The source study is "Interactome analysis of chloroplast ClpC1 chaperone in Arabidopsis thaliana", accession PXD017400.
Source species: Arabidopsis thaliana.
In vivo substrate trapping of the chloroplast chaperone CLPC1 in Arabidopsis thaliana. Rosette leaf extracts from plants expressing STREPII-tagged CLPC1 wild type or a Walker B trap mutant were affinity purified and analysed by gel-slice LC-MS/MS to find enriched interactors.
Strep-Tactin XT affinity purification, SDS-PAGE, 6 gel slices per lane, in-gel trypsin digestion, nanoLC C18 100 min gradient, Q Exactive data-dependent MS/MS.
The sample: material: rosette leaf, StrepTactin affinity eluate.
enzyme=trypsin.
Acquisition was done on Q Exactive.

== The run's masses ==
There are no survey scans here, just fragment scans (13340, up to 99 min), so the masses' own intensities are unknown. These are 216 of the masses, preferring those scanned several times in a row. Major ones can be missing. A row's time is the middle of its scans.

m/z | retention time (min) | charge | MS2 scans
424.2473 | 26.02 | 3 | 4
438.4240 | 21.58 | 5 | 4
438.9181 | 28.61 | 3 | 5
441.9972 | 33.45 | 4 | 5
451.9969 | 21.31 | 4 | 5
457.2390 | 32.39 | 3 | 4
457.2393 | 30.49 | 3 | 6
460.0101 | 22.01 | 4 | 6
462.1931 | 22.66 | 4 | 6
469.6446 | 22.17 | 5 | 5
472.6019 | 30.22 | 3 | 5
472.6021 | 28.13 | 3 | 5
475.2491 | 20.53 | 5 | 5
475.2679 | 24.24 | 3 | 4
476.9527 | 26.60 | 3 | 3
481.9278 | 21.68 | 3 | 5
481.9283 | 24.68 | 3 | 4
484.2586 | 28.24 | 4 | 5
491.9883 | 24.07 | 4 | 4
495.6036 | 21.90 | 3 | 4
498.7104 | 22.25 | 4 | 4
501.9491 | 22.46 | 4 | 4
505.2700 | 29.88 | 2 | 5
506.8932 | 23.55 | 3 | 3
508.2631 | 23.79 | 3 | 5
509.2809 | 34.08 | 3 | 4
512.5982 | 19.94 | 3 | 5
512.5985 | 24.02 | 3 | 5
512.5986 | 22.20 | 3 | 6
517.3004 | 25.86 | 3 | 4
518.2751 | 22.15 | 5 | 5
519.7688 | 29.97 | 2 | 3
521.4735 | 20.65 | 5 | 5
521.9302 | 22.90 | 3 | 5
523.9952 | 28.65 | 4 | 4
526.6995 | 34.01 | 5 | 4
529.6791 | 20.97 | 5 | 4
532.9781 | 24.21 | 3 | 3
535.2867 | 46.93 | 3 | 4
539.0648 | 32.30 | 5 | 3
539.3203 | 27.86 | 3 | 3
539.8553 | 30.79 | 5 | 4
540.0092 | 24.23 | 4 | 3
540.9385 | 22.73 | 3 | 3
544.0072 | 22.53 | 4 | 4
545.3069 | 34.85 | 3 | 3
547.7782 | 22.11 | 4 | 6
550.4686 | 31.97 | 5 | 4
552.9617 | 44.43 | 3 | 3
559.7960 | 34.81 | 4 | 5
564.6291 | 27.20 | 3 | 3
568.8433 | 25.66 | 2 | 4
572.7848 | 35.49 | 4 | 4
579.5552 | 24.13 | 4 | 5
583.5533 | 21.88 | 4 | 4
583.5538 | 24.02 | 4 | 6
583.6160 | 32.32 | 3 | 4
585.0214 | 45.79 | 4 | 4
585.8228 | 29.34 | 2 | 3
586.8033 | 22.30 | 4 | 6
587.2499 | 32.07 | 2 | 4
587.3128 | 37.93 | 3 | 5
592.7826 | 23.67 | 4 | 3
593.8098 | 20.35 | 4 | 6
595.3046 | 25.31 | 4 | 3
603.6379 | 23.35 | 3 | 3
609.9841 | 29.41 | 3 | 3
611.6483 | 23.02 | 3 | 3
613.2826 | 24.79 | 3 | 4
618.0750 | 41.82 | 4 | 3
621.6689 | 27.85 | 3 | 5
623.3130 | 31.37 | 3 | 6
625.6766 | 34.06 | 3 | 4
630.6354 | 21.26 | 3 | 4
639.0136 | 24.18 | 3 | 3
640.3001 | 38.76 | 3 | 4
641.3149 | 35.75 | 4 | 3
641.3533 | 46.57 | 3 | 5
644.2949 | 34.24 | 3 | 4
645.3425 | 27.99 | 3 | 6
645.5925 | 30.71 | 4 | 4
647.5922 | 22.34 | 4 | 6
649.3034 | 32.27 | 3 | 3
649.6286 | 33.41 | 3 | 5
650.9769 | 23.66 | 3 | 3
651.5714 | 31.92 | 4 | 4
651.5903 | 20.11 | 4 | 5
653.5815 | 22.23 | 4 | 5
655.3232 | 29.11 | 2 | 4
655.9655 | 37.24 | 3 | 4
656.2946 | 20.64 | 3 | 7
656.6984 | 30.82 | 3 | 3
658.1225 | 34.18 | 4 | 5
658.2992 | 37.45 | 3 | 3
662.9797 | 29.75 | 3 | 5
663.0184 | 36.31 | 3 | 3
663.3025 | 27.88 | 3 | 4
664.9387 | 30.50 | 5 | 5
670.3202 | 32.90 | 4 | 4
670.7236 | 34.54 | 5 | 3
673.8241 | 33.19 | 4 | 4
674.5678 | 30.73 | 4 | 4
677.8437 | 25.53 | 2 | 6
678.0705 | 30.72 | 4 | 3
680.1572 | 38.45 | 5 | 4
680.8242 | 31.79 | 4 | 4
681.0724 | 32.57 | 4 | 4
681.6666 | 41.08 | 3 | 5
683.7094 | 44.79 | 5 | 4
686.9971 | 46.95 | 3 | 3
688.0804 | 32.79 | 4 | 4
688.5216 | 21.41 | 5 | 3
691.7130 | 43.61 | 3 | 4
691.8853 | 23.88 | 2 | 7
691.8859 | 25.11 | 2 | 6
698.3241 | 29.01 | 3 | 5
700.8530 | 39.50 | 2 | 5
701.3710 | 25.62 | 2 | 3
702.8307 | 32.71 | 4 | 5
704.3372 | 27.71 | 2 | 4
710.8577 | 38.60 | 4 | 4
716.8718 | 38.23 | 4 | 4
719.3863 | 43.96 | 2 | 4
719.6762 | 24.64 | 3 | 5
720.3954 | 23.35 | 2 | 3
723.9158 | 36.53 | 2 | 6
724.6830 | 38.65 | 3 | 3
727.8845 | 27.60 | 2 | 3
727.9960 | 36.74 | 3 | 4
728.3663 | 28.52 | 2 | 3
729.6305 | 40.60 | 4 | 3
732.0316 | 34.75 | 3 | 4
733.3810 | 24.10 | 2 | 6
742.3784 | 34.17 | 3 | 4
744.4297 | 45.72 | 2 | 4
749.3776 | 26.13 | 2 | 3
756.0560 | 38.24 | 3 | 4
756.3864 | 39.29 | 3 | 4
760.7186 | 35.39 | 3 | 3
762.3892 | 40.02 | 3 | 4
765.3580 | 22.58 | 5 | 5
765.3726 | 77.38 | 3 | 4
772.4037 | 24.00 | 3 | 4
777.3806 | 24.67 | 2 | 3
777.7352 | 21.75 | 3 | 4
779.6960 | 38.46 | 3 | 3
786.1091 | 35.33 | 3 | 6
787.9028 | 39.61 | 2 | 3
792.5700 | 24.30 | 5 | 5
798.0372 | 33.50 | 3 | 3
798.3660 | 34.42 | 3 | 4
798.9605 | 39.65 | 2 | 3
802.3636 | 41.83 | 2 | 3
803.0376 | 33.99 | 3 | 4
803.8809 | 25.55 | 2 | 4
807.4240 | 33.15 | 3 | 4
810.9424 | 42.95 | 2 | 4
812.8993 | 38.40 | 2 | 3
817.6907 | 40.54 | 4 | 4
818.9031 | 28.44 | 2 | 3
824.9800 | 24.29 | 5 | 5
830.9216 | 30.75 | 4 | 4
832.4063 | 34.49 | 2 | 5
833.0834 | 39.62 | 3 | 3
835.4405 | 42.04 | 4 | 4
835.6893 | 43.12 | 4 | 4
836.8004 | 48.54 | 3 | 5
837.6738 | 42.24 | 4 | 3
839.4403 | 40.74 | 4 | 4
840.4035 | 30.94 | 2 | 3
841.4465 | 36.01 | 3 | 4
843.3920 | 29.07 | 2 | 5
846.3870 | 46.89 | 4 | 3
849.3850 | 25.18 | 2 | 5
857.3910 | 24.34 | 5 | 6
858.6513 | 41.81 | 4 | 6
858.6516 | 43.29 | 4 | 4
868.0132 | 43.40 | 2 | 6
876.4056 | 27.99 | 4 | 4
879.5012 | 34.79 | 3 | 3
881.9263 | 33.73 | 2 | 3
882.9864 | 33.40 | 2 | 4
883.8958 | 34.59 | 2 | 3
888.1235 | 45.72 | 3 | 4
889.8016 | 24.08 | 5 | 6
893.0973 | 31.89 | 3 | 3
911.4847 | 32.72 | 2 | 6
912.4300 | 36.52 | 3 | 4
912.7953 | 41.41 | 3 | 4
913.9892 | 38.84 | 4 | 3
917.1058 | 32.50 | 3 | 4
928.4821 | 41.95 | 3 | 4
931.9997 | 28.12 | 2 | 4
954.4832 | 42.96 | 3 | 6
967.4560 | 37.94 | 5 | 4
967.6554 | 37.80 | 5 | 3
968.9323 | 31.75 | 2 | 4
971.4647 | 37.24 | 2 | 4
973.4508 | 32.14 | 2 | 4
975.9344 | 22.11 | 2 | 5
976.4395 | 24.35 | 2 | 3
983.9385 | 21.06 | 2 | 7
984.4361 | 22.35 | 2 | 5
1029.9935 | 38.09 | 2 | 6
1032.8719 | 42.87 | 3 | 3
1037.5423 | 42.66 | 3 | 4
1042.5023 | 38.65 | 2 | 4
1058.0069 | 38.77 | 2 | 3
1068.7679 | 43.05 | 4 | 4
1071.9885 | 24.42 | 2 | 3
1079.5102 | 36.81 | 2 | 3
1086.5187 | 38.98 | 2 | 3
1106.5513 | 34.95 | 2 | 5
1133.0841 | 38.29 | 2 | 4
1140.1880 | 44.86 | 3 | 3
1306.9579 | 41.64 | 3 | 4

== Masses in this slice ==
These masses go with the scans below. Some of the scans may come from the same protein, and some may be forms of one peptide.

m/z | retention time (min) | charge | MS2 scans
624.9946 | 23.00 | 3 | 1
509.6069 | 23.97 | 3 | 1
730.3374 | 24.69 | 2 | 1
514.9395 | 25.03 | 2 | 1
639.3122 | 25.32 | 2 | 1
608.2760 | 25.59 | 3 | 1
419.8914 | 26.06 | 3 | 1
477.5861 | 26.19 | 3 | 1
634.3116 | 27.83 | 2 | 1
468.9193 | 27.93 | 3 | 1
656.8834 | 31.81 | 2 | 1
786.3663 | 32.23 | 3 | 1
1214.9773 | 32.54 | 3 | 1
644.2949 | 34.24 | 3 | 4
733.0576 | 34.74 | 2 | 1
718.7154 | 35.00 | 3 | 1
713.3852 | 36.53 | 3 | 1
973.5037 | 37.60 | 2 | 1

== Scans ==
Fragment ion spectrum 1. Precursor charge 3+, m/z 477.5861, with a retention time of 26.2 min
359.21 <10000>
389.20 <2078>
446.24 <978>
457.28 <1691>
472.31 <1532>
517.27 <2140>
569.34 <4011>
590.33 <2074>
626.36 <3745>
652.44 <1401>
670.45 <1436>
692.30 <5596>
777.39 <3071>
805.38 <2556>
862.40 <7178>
Hits:
1. SFRDEGLGPIPSR (confidence 90%)
From: Subtilisin-like protease SBT5.3 (AIR3, Q9ZSP5)
Annotation:
359.21 <10000> (y3)
389.20 <2078> (?)
446.24 <978> (?)
457.28 <1691> (?)
472.31 <1532> (?)
517.27 <2140> (?)
569.34 <4011> (y5)
590.33 <2074> (?)
626.36 <3745> (y6)
652.44 <1401> (?)
670.45 <1436> (?)
692.30 <5596> (b6)
777.39 <3071> (a7)
805.38 <2556> (b7)
862.40 <7178> (b8)

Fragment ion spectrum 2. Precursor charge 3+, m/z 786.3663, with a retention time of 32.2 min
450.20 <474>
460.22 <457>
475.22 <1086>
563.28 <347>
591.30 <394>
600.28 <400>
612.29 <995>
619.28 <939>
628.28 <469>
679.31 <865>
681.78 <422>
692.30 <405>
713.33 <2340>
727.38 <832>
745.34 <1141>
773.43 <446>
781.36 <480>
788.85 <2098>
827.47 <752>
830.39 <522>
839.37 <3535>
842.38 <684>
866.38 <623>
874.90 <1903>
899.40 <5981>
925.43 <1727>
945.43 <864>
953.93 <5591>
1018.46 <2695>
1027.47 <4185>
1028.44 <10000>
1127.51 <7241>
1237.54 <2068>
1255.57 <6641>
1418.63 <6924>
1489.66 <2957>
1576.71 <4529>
Hits:
1. GFVFGTATSAYQVEGETHQDGR (confidence 99%)
From: Beta-glucosidase 44 (BGLU44, Q9LV33)
Annotation:
450.20 <474> (y8²⁺)
460.22 <457> (?)
475.22 <1086> (y4)
563.28 <347> (?)
591.30 <394> (b6-H2O)
600.28 <400> (?)
612.29 <995> (y5)
619.28 <939> (y11-H2O²⁺)
628.28 <469> (y11²⁺)
679.31 <865> (?)
681.78 <422> (?)
692.30 <405> (?)
713.33 <2340> (y6)
727.38 <832> (?)
745.34 <1141> (y13²⁺)
773.43 <446> (?)
781.36 <480> (?)
788.85 <2098> (y14²⁺)
827.47 <752> (?)
830.39 <522> (y15-H2O²⁺)
839.37 <3535> (y15²⁺)
842.38 <684> (y7)
866.38 <623> (y16-NH3²⁺)
874.90 <1903> (y16²⁺)
899.40 <5981> (y8)
925.43 <1727> (y17²⁺)
945.43 <864> (y18-NH3²⁺)
953.93 <5591> (y18²⁺)
1018.46 <2695> (y19-H2O²⁺)
1027.47 <4185> (y19²⁺)
1028.44 <10000> (y9)
1127.51 <7241> (y10)
1237.54 <2068> (y11-H2O)
1255.57 <6641> (y11)
1418.63 <6924> (y12)
1489.66 <2957> (y13)
1576.71 <4529> (y14)

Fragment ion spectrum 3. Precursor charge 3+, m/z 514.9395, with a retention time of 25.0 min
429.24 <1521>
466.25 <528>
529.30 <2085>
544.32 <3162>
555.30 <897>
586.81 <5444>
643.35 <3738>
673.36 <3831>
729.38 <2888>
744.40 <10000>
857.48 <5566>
Hits:
1. EQIDSLKEEINPK (confidence 90%)
From: UDP-glycosyltransferase 75D1 (UGT75D1, O23406)
Annotation:
429.24 <1521> (y7²⁺)
466.25 <528> (?)
529.30 <2085> (y9²⁺)
544.32 <3162> (?)
555.30 <897> (?)
586.81 <5444> (y10²⁺)
643.35 <3738> (y11²⁺)
673.36 <3831> (?)
729.38 <2888> (y6)
744.40 <10000> (?)
857.48 <5566> (y7)

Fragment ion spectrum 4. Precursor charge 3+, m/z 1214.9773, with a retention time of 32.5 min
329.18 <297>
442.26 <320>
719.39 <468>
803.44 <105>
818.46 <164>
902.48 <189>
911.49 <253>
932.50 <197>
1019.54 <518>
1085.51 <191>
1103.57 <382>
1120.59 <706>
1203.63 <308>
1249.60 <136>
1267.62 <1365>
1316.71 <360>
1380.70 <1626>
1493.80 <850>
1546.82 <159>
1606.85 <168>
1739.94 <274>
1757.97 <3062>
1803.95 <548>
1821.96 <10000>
Hits: no reliable match

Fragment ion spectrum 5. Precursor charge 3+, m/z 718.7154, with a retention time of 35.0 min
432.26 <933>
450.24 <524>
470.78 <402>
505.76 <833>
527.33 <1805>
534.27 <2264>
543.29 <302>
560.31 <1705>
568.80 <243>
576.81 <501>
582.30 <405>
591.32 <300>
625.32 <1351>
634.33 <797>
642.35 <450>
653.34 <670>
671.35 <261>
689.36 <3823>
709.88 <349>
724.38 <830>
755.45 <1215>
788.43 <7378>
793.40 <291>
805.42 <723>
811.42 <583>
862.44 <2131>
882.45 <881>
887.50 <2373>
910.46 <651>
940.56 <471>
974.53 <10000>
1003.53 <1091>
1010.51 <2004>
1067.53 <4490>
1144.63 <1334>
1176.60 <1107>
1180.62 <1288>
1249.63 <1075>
Hits:
1. LM(ox)LAHAASAQGISVVEQVTGR (confidence 99%)
From: Dihydrolipoyl dehydrogenase 2, chloroplastic (LPD2, F4JLP5)
Annotation:
432.26 <933> (y4)
450.24 <524> (?)
470.78 <402> (?)
505.76 <833> (b10²⁺)
527.33 <1805> (?)
534.27 <2264> (b11²⁺)
543.29 <302> (y5-NH3)
560.31 <1705> (y5)
568.80 <243> (?)
576.81 <501> (?)
582.30 <405> (b5)
591.32 <300> (?)
625.32 <1351> (b13-H2O²⁺)
634.33 <797> (b13²⁺)
642.35 <450> (?)
653.34 <670> (b6)
671.35 <261> (y6-H2O)
689.36 <3823> (y6)
709.88 <349> (?)
724.38 <830> (b7)
755.45 <1215> (?)
788.43 <7378> (y7)
793.40 <291> (b8-H2O)
805.42 <723> (?)
811.42 <583> (b8)
862.44 <2131> (?)
882.45 <881> (b9)
887.50 <2373> (y8)
910.46 <651> (?)
940.56 <471> (?)
974.53 <10000> (y9)
1003.53 <1091> (b11-CH4SO)
1010.51 <2004> (b10)
1067.53 <4490> (b11)
1144.63 <1334> (y11)
1176.60 <1107> (?)
1180.62 <1288> (b12)
1249.63 <1075> (b13-H2O)

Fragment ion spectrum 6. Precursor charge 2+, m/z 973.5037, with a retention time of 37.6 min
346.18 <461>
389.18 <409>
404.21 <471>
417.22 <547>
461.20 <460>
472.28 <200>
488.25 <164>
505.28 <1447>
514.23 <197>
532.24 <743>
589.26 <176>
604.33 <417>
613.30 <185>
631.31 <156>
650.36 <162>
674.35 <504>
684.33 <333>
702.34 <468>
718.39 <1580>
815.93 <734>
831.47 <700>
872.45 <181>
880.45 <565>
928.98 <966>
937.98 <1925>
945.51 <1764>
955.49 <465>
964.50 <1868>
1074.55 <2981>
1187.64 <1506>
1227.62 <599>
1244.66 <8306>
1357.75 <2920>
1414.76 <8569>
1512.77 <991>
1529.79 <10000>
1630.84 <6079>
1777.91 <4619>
Hits:
1. APFTN(deam)GLGLENINVTTQR (confidence 99%)
From: Dihydrolipoyl dehydrogenase 2, chloroplastic (LPD2, F4JLP5)
Annotation:
346.18 <461> (internal PFT)
389.18 <409> (?)
404.21 <471> (?)
417.22 <547> (b4)
461.20 <460> (internal PFTN(deam))
472.28 <200> (?)
488.25 <164> (y4-NH3)
505.28 <1447> (y4)
514.23 <197> (b5-H2O)
532.24 <743> (b5)
589.26 <176> (b6)
604.33 <417> (y5)
613.30 <185> (?)
631.31 <156> (internal PFTN(deam)GL)
650.36 <162> (?)
674.35 <504> (a7)
684.33 <333> (b7-H2O)
702.34 <468> (b7)
718.39 <1580> (y6)
815.93 <734> (y15²⁺)
831.47 <700> (y7)
872.45 <181> (b9)
880.45 <565> (y16-H2O²⁺)
928.98 <966> (y17-H2O²⁺)
937.98 <1925> (y17²⁺)
945.51 <1764> (y8)
955.49 <465> (?)
964.50 <1868> (precursor-H2O²⁺)
1074.55 <2981> (y9)
1187.64 <1506> (y10)
1227.62 <599> (y11-NH3)
1244.66 <8306> (y11)
1357.75 <2920> (y12)
1414.76 <8569> (y13)
1512.77 <991> (y14-NH3)
1529.79 <10000> (y14)
1630.84 <6079> (y15)
1777.91 <4619> (y16)

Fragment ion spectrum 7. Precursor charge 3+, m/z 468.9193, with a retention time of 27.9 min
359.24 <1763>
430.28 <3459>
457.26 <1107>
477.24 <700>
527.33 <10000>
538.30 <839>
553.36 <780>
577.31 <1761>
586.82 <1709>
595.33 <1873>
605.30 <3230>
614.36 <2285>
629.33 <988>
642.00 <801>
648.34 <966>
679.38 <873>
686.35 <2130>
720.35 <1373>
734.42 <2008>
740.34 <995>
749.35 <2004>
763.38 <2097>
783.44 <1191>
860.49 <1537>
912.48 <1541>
Hits:
1. TRYPSWSPAAIR (confidence 90%)
From: Subtilisin-like protease SBT5.3 (AIR3, Q9ZSP5)
Annotation:
359.24 <1763> (y3)
430.28 <3459> (y4)
457.26 <1107> (?)
477.24 <700> (?)
527.33 <10000> (y5)
538.30 <839> (?)
553.36 <780> (?)
577.31 <1761> (?)
586.82 <1709> (?)
595.33 <1873> (?)
605.30 <3230> (b5)
614.36 <2285> (y6)
629.33 <988> (?)
642.00 <801> (?)
648.34 <966> (?)
679.38 <873> (?)
686.35 <2130> (?)
720.35 <1373> (?)
734.42 <2008> (?)
740.34 <995> (?)
749.35 <2004> (?)
763.38 <2097> (?)
783.44 <1191> (?)
860.49 <1537> (?)
912.48 <1541> (?)

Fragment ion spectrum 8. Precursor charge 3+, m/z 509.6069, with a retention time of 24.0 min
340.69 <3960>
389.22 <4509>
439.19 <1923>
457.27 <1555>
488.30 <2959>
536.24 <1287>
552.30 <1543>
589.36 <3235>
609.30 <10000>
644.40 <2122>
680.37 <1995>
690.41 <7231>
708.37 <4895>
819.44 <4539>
Hits:
1. TAHELGVETTVIEK (confidence 90%)
From: Aspartokinase 2, chloroplastic (AK2, O23653)
Annotation:
340.69 <3960> (?)
389.22 <4509> (?)
439.19 <1923> (b4)
457.27 <1555> (?)
488.30 <2959> (y4)
536.24 <1287> (?)
552.30 <1543> (?)
589.36 <3235> (y5)
609.30 <10000> (b6)
644.40 <2122> (?)
680.37 <1995> (a7)
690.41 <7231> (y6)
708.37 <4895> (b7)
819.44 <4539> (y7)

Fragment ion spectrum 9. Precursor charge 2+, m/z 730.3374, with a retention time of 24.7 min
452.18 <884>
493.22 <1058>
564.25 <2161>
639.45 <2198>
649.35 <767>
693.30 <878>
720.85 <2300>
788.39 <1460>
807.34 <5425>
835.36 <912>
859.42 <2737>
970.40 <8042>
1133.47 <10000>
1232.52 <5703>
Hits:
1. INVYYNEASC(cam)GR(me) (confidence 85%)
From: Tubulin beta-3 chain (TUBB3, Q9ASR0)
Annotation:
452.18 <884> (?)
493.22 <1058> (y4)
564.25 <2161> (y5)
639.45 <2198> (?)
649.35 <767> (?)
693.30 <878> (y6)
720.85 <2300> (?)
788.39 <1460> (?)
807.34 <5425> (y7)
835.36 <912> (?)
859.42 <2737> (?)
970.40 <8042> (y8)
1133.47 <10000> (y9)
1232.52 <5703> (y10)

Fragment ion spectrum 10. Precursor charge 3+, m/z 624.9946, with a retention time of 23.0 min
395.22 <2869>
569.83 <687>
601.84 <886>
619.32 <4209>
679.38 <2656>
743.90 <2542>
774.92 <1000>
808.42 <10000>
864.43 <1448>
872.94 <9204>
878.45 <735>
Hits:
1. KEEEGVVVVDSEEIRR (confidence 90%)
From: UDP-glycosyltransferase 75D1 (UGT75D1, O23406)
Annotation:
395.22 <2869> (y6²⁺)
569.83 <687> (?)
601.84 <886> (?)
619.32 <4209> (precursor-NH3³⁺)
679.38 <2656> (y12²⁺)
743.90 <2542> (y13²⁺)
774.92 <1000> (?)
808.42 <10000> (y14²⁺)
864.43 <1448> (y15-NH3²⁺)
872.94 <9204> (y15²⁺)
878.45 <735> (?)

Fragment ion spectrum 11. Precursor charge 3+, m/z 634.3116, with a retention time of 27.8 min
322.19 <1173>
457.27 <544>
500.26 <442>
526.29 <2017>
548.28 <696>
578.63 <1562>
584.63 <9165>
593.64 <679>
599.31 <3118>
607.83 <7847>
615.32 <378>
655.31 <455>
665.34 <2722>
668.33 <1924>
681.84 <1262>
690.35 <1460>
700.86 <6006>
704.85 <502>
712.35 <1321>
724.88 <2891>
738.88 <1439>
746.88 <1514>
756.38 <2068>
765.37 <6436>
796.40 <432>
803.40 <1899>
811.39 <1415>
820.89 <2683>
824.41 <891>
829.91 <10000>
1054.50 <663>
Hits:
1. ELEEADYPLRHPEFR (confidence 99%)
From: Serine/threonine protein phosphatase 2A 55 kDa regulatory subunit B alpha isoform (PP2AB1, Q38821)
Annotation:
322.19 <1173> (y2)
457.27 <544> (?)
500.26 <442> (?)
526.29 <2017> (y8²⁺)
548.28 <696> (y4)
578.63 <1562> (?)
584.63 <9165> (?)
593.64 <679> (?)
599.31 <3118> (y9-NH3²⁺)
607.83 <7847> (y9²⁺)
615.32 <378> (?)
655.31 <455> (?)
665.34 <2722> (y10²⁺)
668.33 <1924> (b11-H2O²⁺)
681.84 <1262> (?)
690.35 <1460> (?)
700.86 <6006> (y11²⁺)
704.85 <502> (?)
712.35 <1321> (?)
724.88 <2891> (?)
738.88 <1439> (?)
746.88 <1514> (?)
756.38 <2068> (y12-H2O²⁺)
765.37 <6436> (y12²⁺)
796.40 <432> (?)
803.40 <1899> (?)
811.39 <1415> (?)
820.89 <2683> (y13-H2O²⁺)
824.41 <891> (y6-NH3)
829.91 <10000> (y13²⁺)
1054.50 <663> (?)

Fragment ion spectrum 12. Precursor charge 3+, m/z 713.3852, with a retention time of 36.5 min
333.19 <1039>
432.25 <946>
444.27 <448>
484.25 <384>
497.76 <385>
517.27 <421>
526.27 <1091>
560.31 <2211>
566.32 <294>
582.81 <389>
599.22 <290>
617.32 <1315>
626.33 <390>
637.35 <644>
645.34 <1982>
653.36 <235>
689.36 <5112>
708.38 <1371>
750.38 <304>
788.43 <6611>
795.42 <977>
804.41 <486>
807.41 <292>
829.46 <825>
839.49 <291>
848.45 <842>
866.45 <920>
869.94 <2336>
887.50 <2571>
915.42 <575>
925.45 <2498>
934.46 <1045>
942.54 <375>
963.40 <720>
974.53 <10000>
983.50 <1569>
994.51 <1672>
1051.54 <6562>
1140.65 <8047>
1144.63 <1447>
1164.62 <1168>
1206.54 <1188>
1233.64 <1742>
Against scan 5, the neutral mass is about 15.99 Da lighter. Shared peaks include scan 5's y4, y5, y6, y7, y8, y9 and y11. Moved by the same mass: that scan's b6 to 637.35, b7 to 708.38, b8 to 795.42, b9 to 866.45, b10 to 994.51.
Hits:
1. LMLAHAASAQGISVVEQVTGR (confidence 99%)
From: Dihydrolipoyl dehydrogenase 2, chloroplastic (LPD2, F4JLP5)
Annotation:
333.19 <1039> (y3)
432.25 <946> (y4)
444.27 <448> (?)
484.25 <384> (?)
497.76 <385> (b10²⁺)
517.27 <421> (b11-H2O²⁺)
526.27 <1091> (b11²⁺)
560.31 <2211> (y5)
566.32 <294> (?)
582.81 <389> (b12²⁺)
599.22 <290> (?)
617.32 <1315> (b13-H2O²⁺)
626.33 <390> (b13²⁺)
637.35 <644> (b6)
645.34 <1982> (?)
653.36 <235> (?)
689.36 <5112> (y6)
708.38 <1371> (b7)
750.38 <304> (?)
788.43 <6611> (y7)
795.42 <977> (b8)
804.41 <486> (?)
807.41 <292> (?)
829.46 <825> (?)
839.49 <291> (?)
848.45 <842> (b9-H2O)
866.45 <920> (b9)
869.94 <2336> (?)
887.50 <2571> (y8)
915.42 <575> (?)
925.45 <2498> (?)
934.46 <1045> (?)
942.54 <375> (?)
963.40 <720> (?)
974.53 <10000> (y9)
983.50 <1569> (?)
994.51 <1672> (b10)
1051.54 <6562> (b11)
1140.65 <8047> (?)
1144.63 <1447> (y11)
1164.62 <1168> (b12)
1206.54 <1188> (?)
1233.64 <1742> (b13-H2O)

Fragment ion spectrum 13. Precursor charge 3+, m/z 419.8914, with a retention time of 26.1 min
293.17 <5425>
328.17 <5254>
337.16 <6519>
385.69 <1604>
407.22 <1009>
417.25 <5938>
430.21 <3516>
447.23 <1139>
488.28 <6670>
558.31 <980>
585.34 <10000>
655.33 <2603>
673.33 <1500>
Hits:
1. VRSESNPLAER (confidence 60%)
From: hypothetical protein (AT9943_LOCUS16427, A0A7G2F1S3), if the peptide is right
Annotation:
293.17 <5425> (y5²⁺)
328.17 <5254> (b6-H2O²⁺)
337.16 <6519> (b6²⁺)
385.69 <1604> (b7²⁺)
407.22 <1009> (?)
417.25 <5938> (?)
430.21 <3516> (?)
447.23 <1139> (?)
488.28 <6670> (y4)
558.31 <980> (?)
585.34 <10000> (y5)
655.33 <2603> (b6-H2O)
673.33 <1500> (b6)

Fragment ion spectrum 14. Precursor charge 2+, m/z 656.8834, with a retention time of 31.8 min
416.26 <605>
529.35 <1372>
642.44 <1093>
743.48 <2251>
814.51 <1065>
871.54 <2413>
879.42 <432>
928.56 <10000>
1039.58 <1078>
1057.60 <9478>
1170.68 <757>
Hits:
1. AAIEGGATIIQLR (confidence 99%)
From: Thiamine biosynthetic bifunctional enzyme TH1, chloroplastic (TH1, Q5M731)
Annotation:
416.26 <605> (y3)
529.35 <1372> (y4)
642.44 <1093> (y5)
743.48 <2251> (y6)
814.51 <1065> (y7)
871.54 <2413> (y8)
879.42 <432> (?)
928.56 <10000> (y9)
1039.58 <1078> (y10-H2O)
1057.60 <9478> (y10)
1170.68 <757> (y11)

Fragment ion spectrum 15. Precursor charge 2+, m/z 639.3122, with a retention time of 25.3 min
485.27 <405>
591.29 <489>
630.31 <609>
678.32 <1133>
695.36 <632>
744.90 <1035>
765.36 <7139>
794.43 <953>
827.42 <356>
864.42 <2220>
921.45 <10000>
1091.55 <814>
Hits:
1. ADGLGVSSC(cam)IE(me)R (confidence 70%)
2. ADGLGVSSC(cam)IER(me) (confidence 15%)
These differ only in where the modification sits.
From: 3-oxoacyl-[acyl-carrier-protein] synthase I, chloroplastic (KAS1, P52410)
Annotation (best match):
485.27 <405> (?)
591.29 <489> (y4)
630.31 <609> (precursor-H2O²⁺)
678.32 <1133> (y5)
695.36 <632> (?)
744.90 <1035> (?)
765.36 <7139> (y6)
794.43 <953> (?)
827.42 <356> (?)
864.42 <2220> (y7)
921.45 <10000> (y8)
1091.55 <814> (y10)

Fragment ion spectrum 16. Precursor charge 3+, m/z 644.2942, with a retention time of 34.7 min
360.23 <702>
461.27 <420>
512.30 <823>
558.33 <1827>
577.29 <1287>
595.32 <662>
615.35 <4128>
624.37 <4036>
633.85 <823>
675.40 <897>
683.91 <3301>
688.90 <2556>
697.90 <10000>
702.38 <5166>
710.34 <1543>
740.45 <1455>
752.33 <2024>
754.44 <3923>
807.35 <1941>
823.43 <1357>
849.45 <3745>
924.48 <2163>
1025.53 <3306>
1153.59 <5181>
Hits: not identified

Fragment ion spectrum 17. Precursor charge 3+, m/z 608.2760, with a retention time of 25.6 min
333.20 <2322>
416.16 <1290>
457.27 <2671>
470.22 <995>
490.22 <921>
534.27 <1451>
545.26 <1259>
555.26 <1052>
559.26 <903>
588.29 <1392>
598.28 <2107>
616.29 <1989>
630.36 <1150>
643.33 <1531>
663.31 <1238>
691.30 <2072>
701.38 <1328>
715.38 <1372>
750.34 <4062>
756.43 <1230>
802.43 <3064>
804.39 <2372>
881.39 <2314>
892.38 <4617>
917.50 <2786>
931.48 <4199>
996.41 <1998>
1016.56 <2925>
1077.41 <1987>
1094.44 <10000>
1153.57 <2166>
Hits:
1. TVQSEAISDSNNEDWK (confidence 90%)
From: DEAD-box ATP-dependent RNA helicase 6 (RH6, Q94BV4)
Annotation:
333.20 <2322> (y2)
416.16 <1290> (?)
457.27 <2671> (?)
470.22 <995> (?)
490.22 <921> (?)
534.27 <1451> (?)
545.26 <1259> (b5)
555.26 <1052> (?)
559.26 <903> (y4-H2O)
588.29 <1392> (?)
598.28 <2107> (b6-H2O)
616.29 <1989> (b6)
630.36 <1150> (?)
643.33 <1531> (?)
663.31 <1238> (?)
691.30 <2072> (y5)
701.38 <1328> (?)
715.38 <1372> (?)
750.34 <4062> (?)
756.43 <1230> (?)
802.43 <3064> (?)
804.39 <2372> (?)
881.39 <2314> (?)
892.38 <4617> (y7)
917.50 <2786> (?)
931.48 <4199> (?)
996.41 <1998> (?)
1016.56 <2925> (?)
1077.41 <1987> (y9-NH3)
1094.44 <10000> (y9)
1153.57 <2166> (?)

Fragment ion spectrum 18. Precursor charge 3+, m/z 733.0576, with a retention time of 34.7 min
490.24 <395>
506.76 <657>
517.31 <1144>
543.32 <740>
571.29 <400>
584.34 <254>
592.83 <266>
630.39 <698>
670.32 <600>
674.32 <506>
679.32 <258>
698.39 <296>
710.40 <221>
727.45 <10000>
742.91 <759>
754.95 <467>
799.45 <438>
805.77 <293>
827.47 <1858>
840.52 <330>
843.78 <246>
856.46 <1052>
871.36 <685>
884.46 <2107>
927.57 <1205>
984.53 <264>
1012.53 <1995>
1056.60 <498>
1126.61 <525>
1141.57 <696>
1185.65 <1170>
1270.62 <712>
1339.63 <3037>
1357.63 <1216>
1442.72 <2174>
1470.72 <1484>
Hits:
1. GFERPSPIQEESIPIALTGR (confidence 99%)
From: DEAD-box ATP-dependent RNA helicase 8 (RH8, Q8RXK6)
Annotation:
490.24 <395> (b4)
506.76 <657> (b9²⁺)
517.31 <1144> (y5)
543.32 <740> (?)
571.29 <400> (b10²⁺)
584.34 <254> (?)
592.83 <266> (?)
630.39 <698> (y6)
670.32 <600> (b12-H2O²⁺)
674.32 <506> (b6)
679.32 <258> (b12²⁺)
698.39 <296> (?)
710.40 <221> (?)
727.45 <10000> (y7)
742.91 <759> (?)
754.95 <467> (?)
799.45 <438> (?)
805.77 <293> (?)
827.47 <1858> (?)
840.52 <330> (y8)
843.78 <246> (?)
856.46 <1052> (a8)
871.36 <685> (?)
884.46 <2107> (b8)
927.57 <1205> (y9)
984.53 <264> (a9)
1012.53 <1995> (b9)
1056.60 <498> (y10)
1126.61 <525> (?)
1141.57 <696> (b10)
1185.65 <1170> (y11)
1270.62 <712> (b11)
1339.63 <3037> (b12-H2O)
1357.63 <1216> (b12)
1442.72 <2174> (a13)
1470.72 <1484> (b13)

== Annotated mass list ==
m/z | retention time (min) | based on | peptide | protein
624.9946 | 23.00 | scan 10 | KEEEGVVVVDSEEIRR | UGT75D1
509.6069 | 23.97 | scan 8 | TAHELGVETTVIEK | AK2
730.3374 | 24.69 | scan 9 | INVYYNEASC(cam)GR(me) | TUBB3
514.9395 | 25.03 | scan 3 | EQIDSLKEEINPK | UGT75D1
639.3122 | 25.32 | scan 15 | ADGLGVSSC(cam)IE(me)R (site uncertain) | KAS1
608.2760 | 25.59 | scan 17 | TVQSEAISDSNNEDWK | RH6
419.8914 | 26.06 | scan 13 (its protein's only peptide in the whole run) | VRSESNPLAER (uncertain) | hypothetical protein (A0A7G2F1S3), if the peptide is right (rests on one peptide)
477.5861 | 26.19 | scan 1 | SFRDEGLGPIPSR | AIR3
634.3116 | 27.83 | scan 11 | ELEEADYPLRHPEFR | PP2AB1
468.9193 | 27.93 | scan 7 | TRYPSWSPAAIR | AIR3
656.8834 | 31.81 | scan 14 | AAIEGGATIIQLR | TH1
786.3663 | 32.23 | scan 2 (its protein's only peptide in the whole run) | GFVFGTATSAYQVEGETHQDGR | BGLU44 (rests on one peptide)
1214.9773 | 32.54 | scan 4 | unassigned | -
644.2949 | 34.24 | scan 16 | unassigned | -
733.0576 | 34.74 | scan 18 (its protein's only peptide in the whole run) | GFERPSPIQEESIPIALTGR | RH8 (rests on one peptide)
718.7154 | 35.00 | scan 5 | LM(ox)LAHAASAQGISVVEQVTGR | LPD2
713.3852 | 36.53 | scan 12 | LMLAHAASAQGISVVEQVTGR | LPD2
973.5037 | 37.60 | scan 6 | APFTN(deam)GLGLENINVTTQR | LPD2

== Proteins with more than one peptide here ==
- Scans 1 and 7: 2 peptides of Subtilisin-like protease SBT5.3 (AIR3, Q9ZSP5). These scans cover residues 162-174 and 576-587 of its 772 residues.
- Scans 3 and 10: 2 peptides of UDP-glycosyltransferase 75D1 (UGT75D1, O23406). These scans cover residues 214-226 and 413-428 of its 474 residues.
- Scans 5, 6 and 12: 2 peptides of Dihydrolipoyl dehydrogenase 2, chloroplastic (LPD2, F4JLP5). These scans cover residues 356-373 and 405-425 of its 567 residues.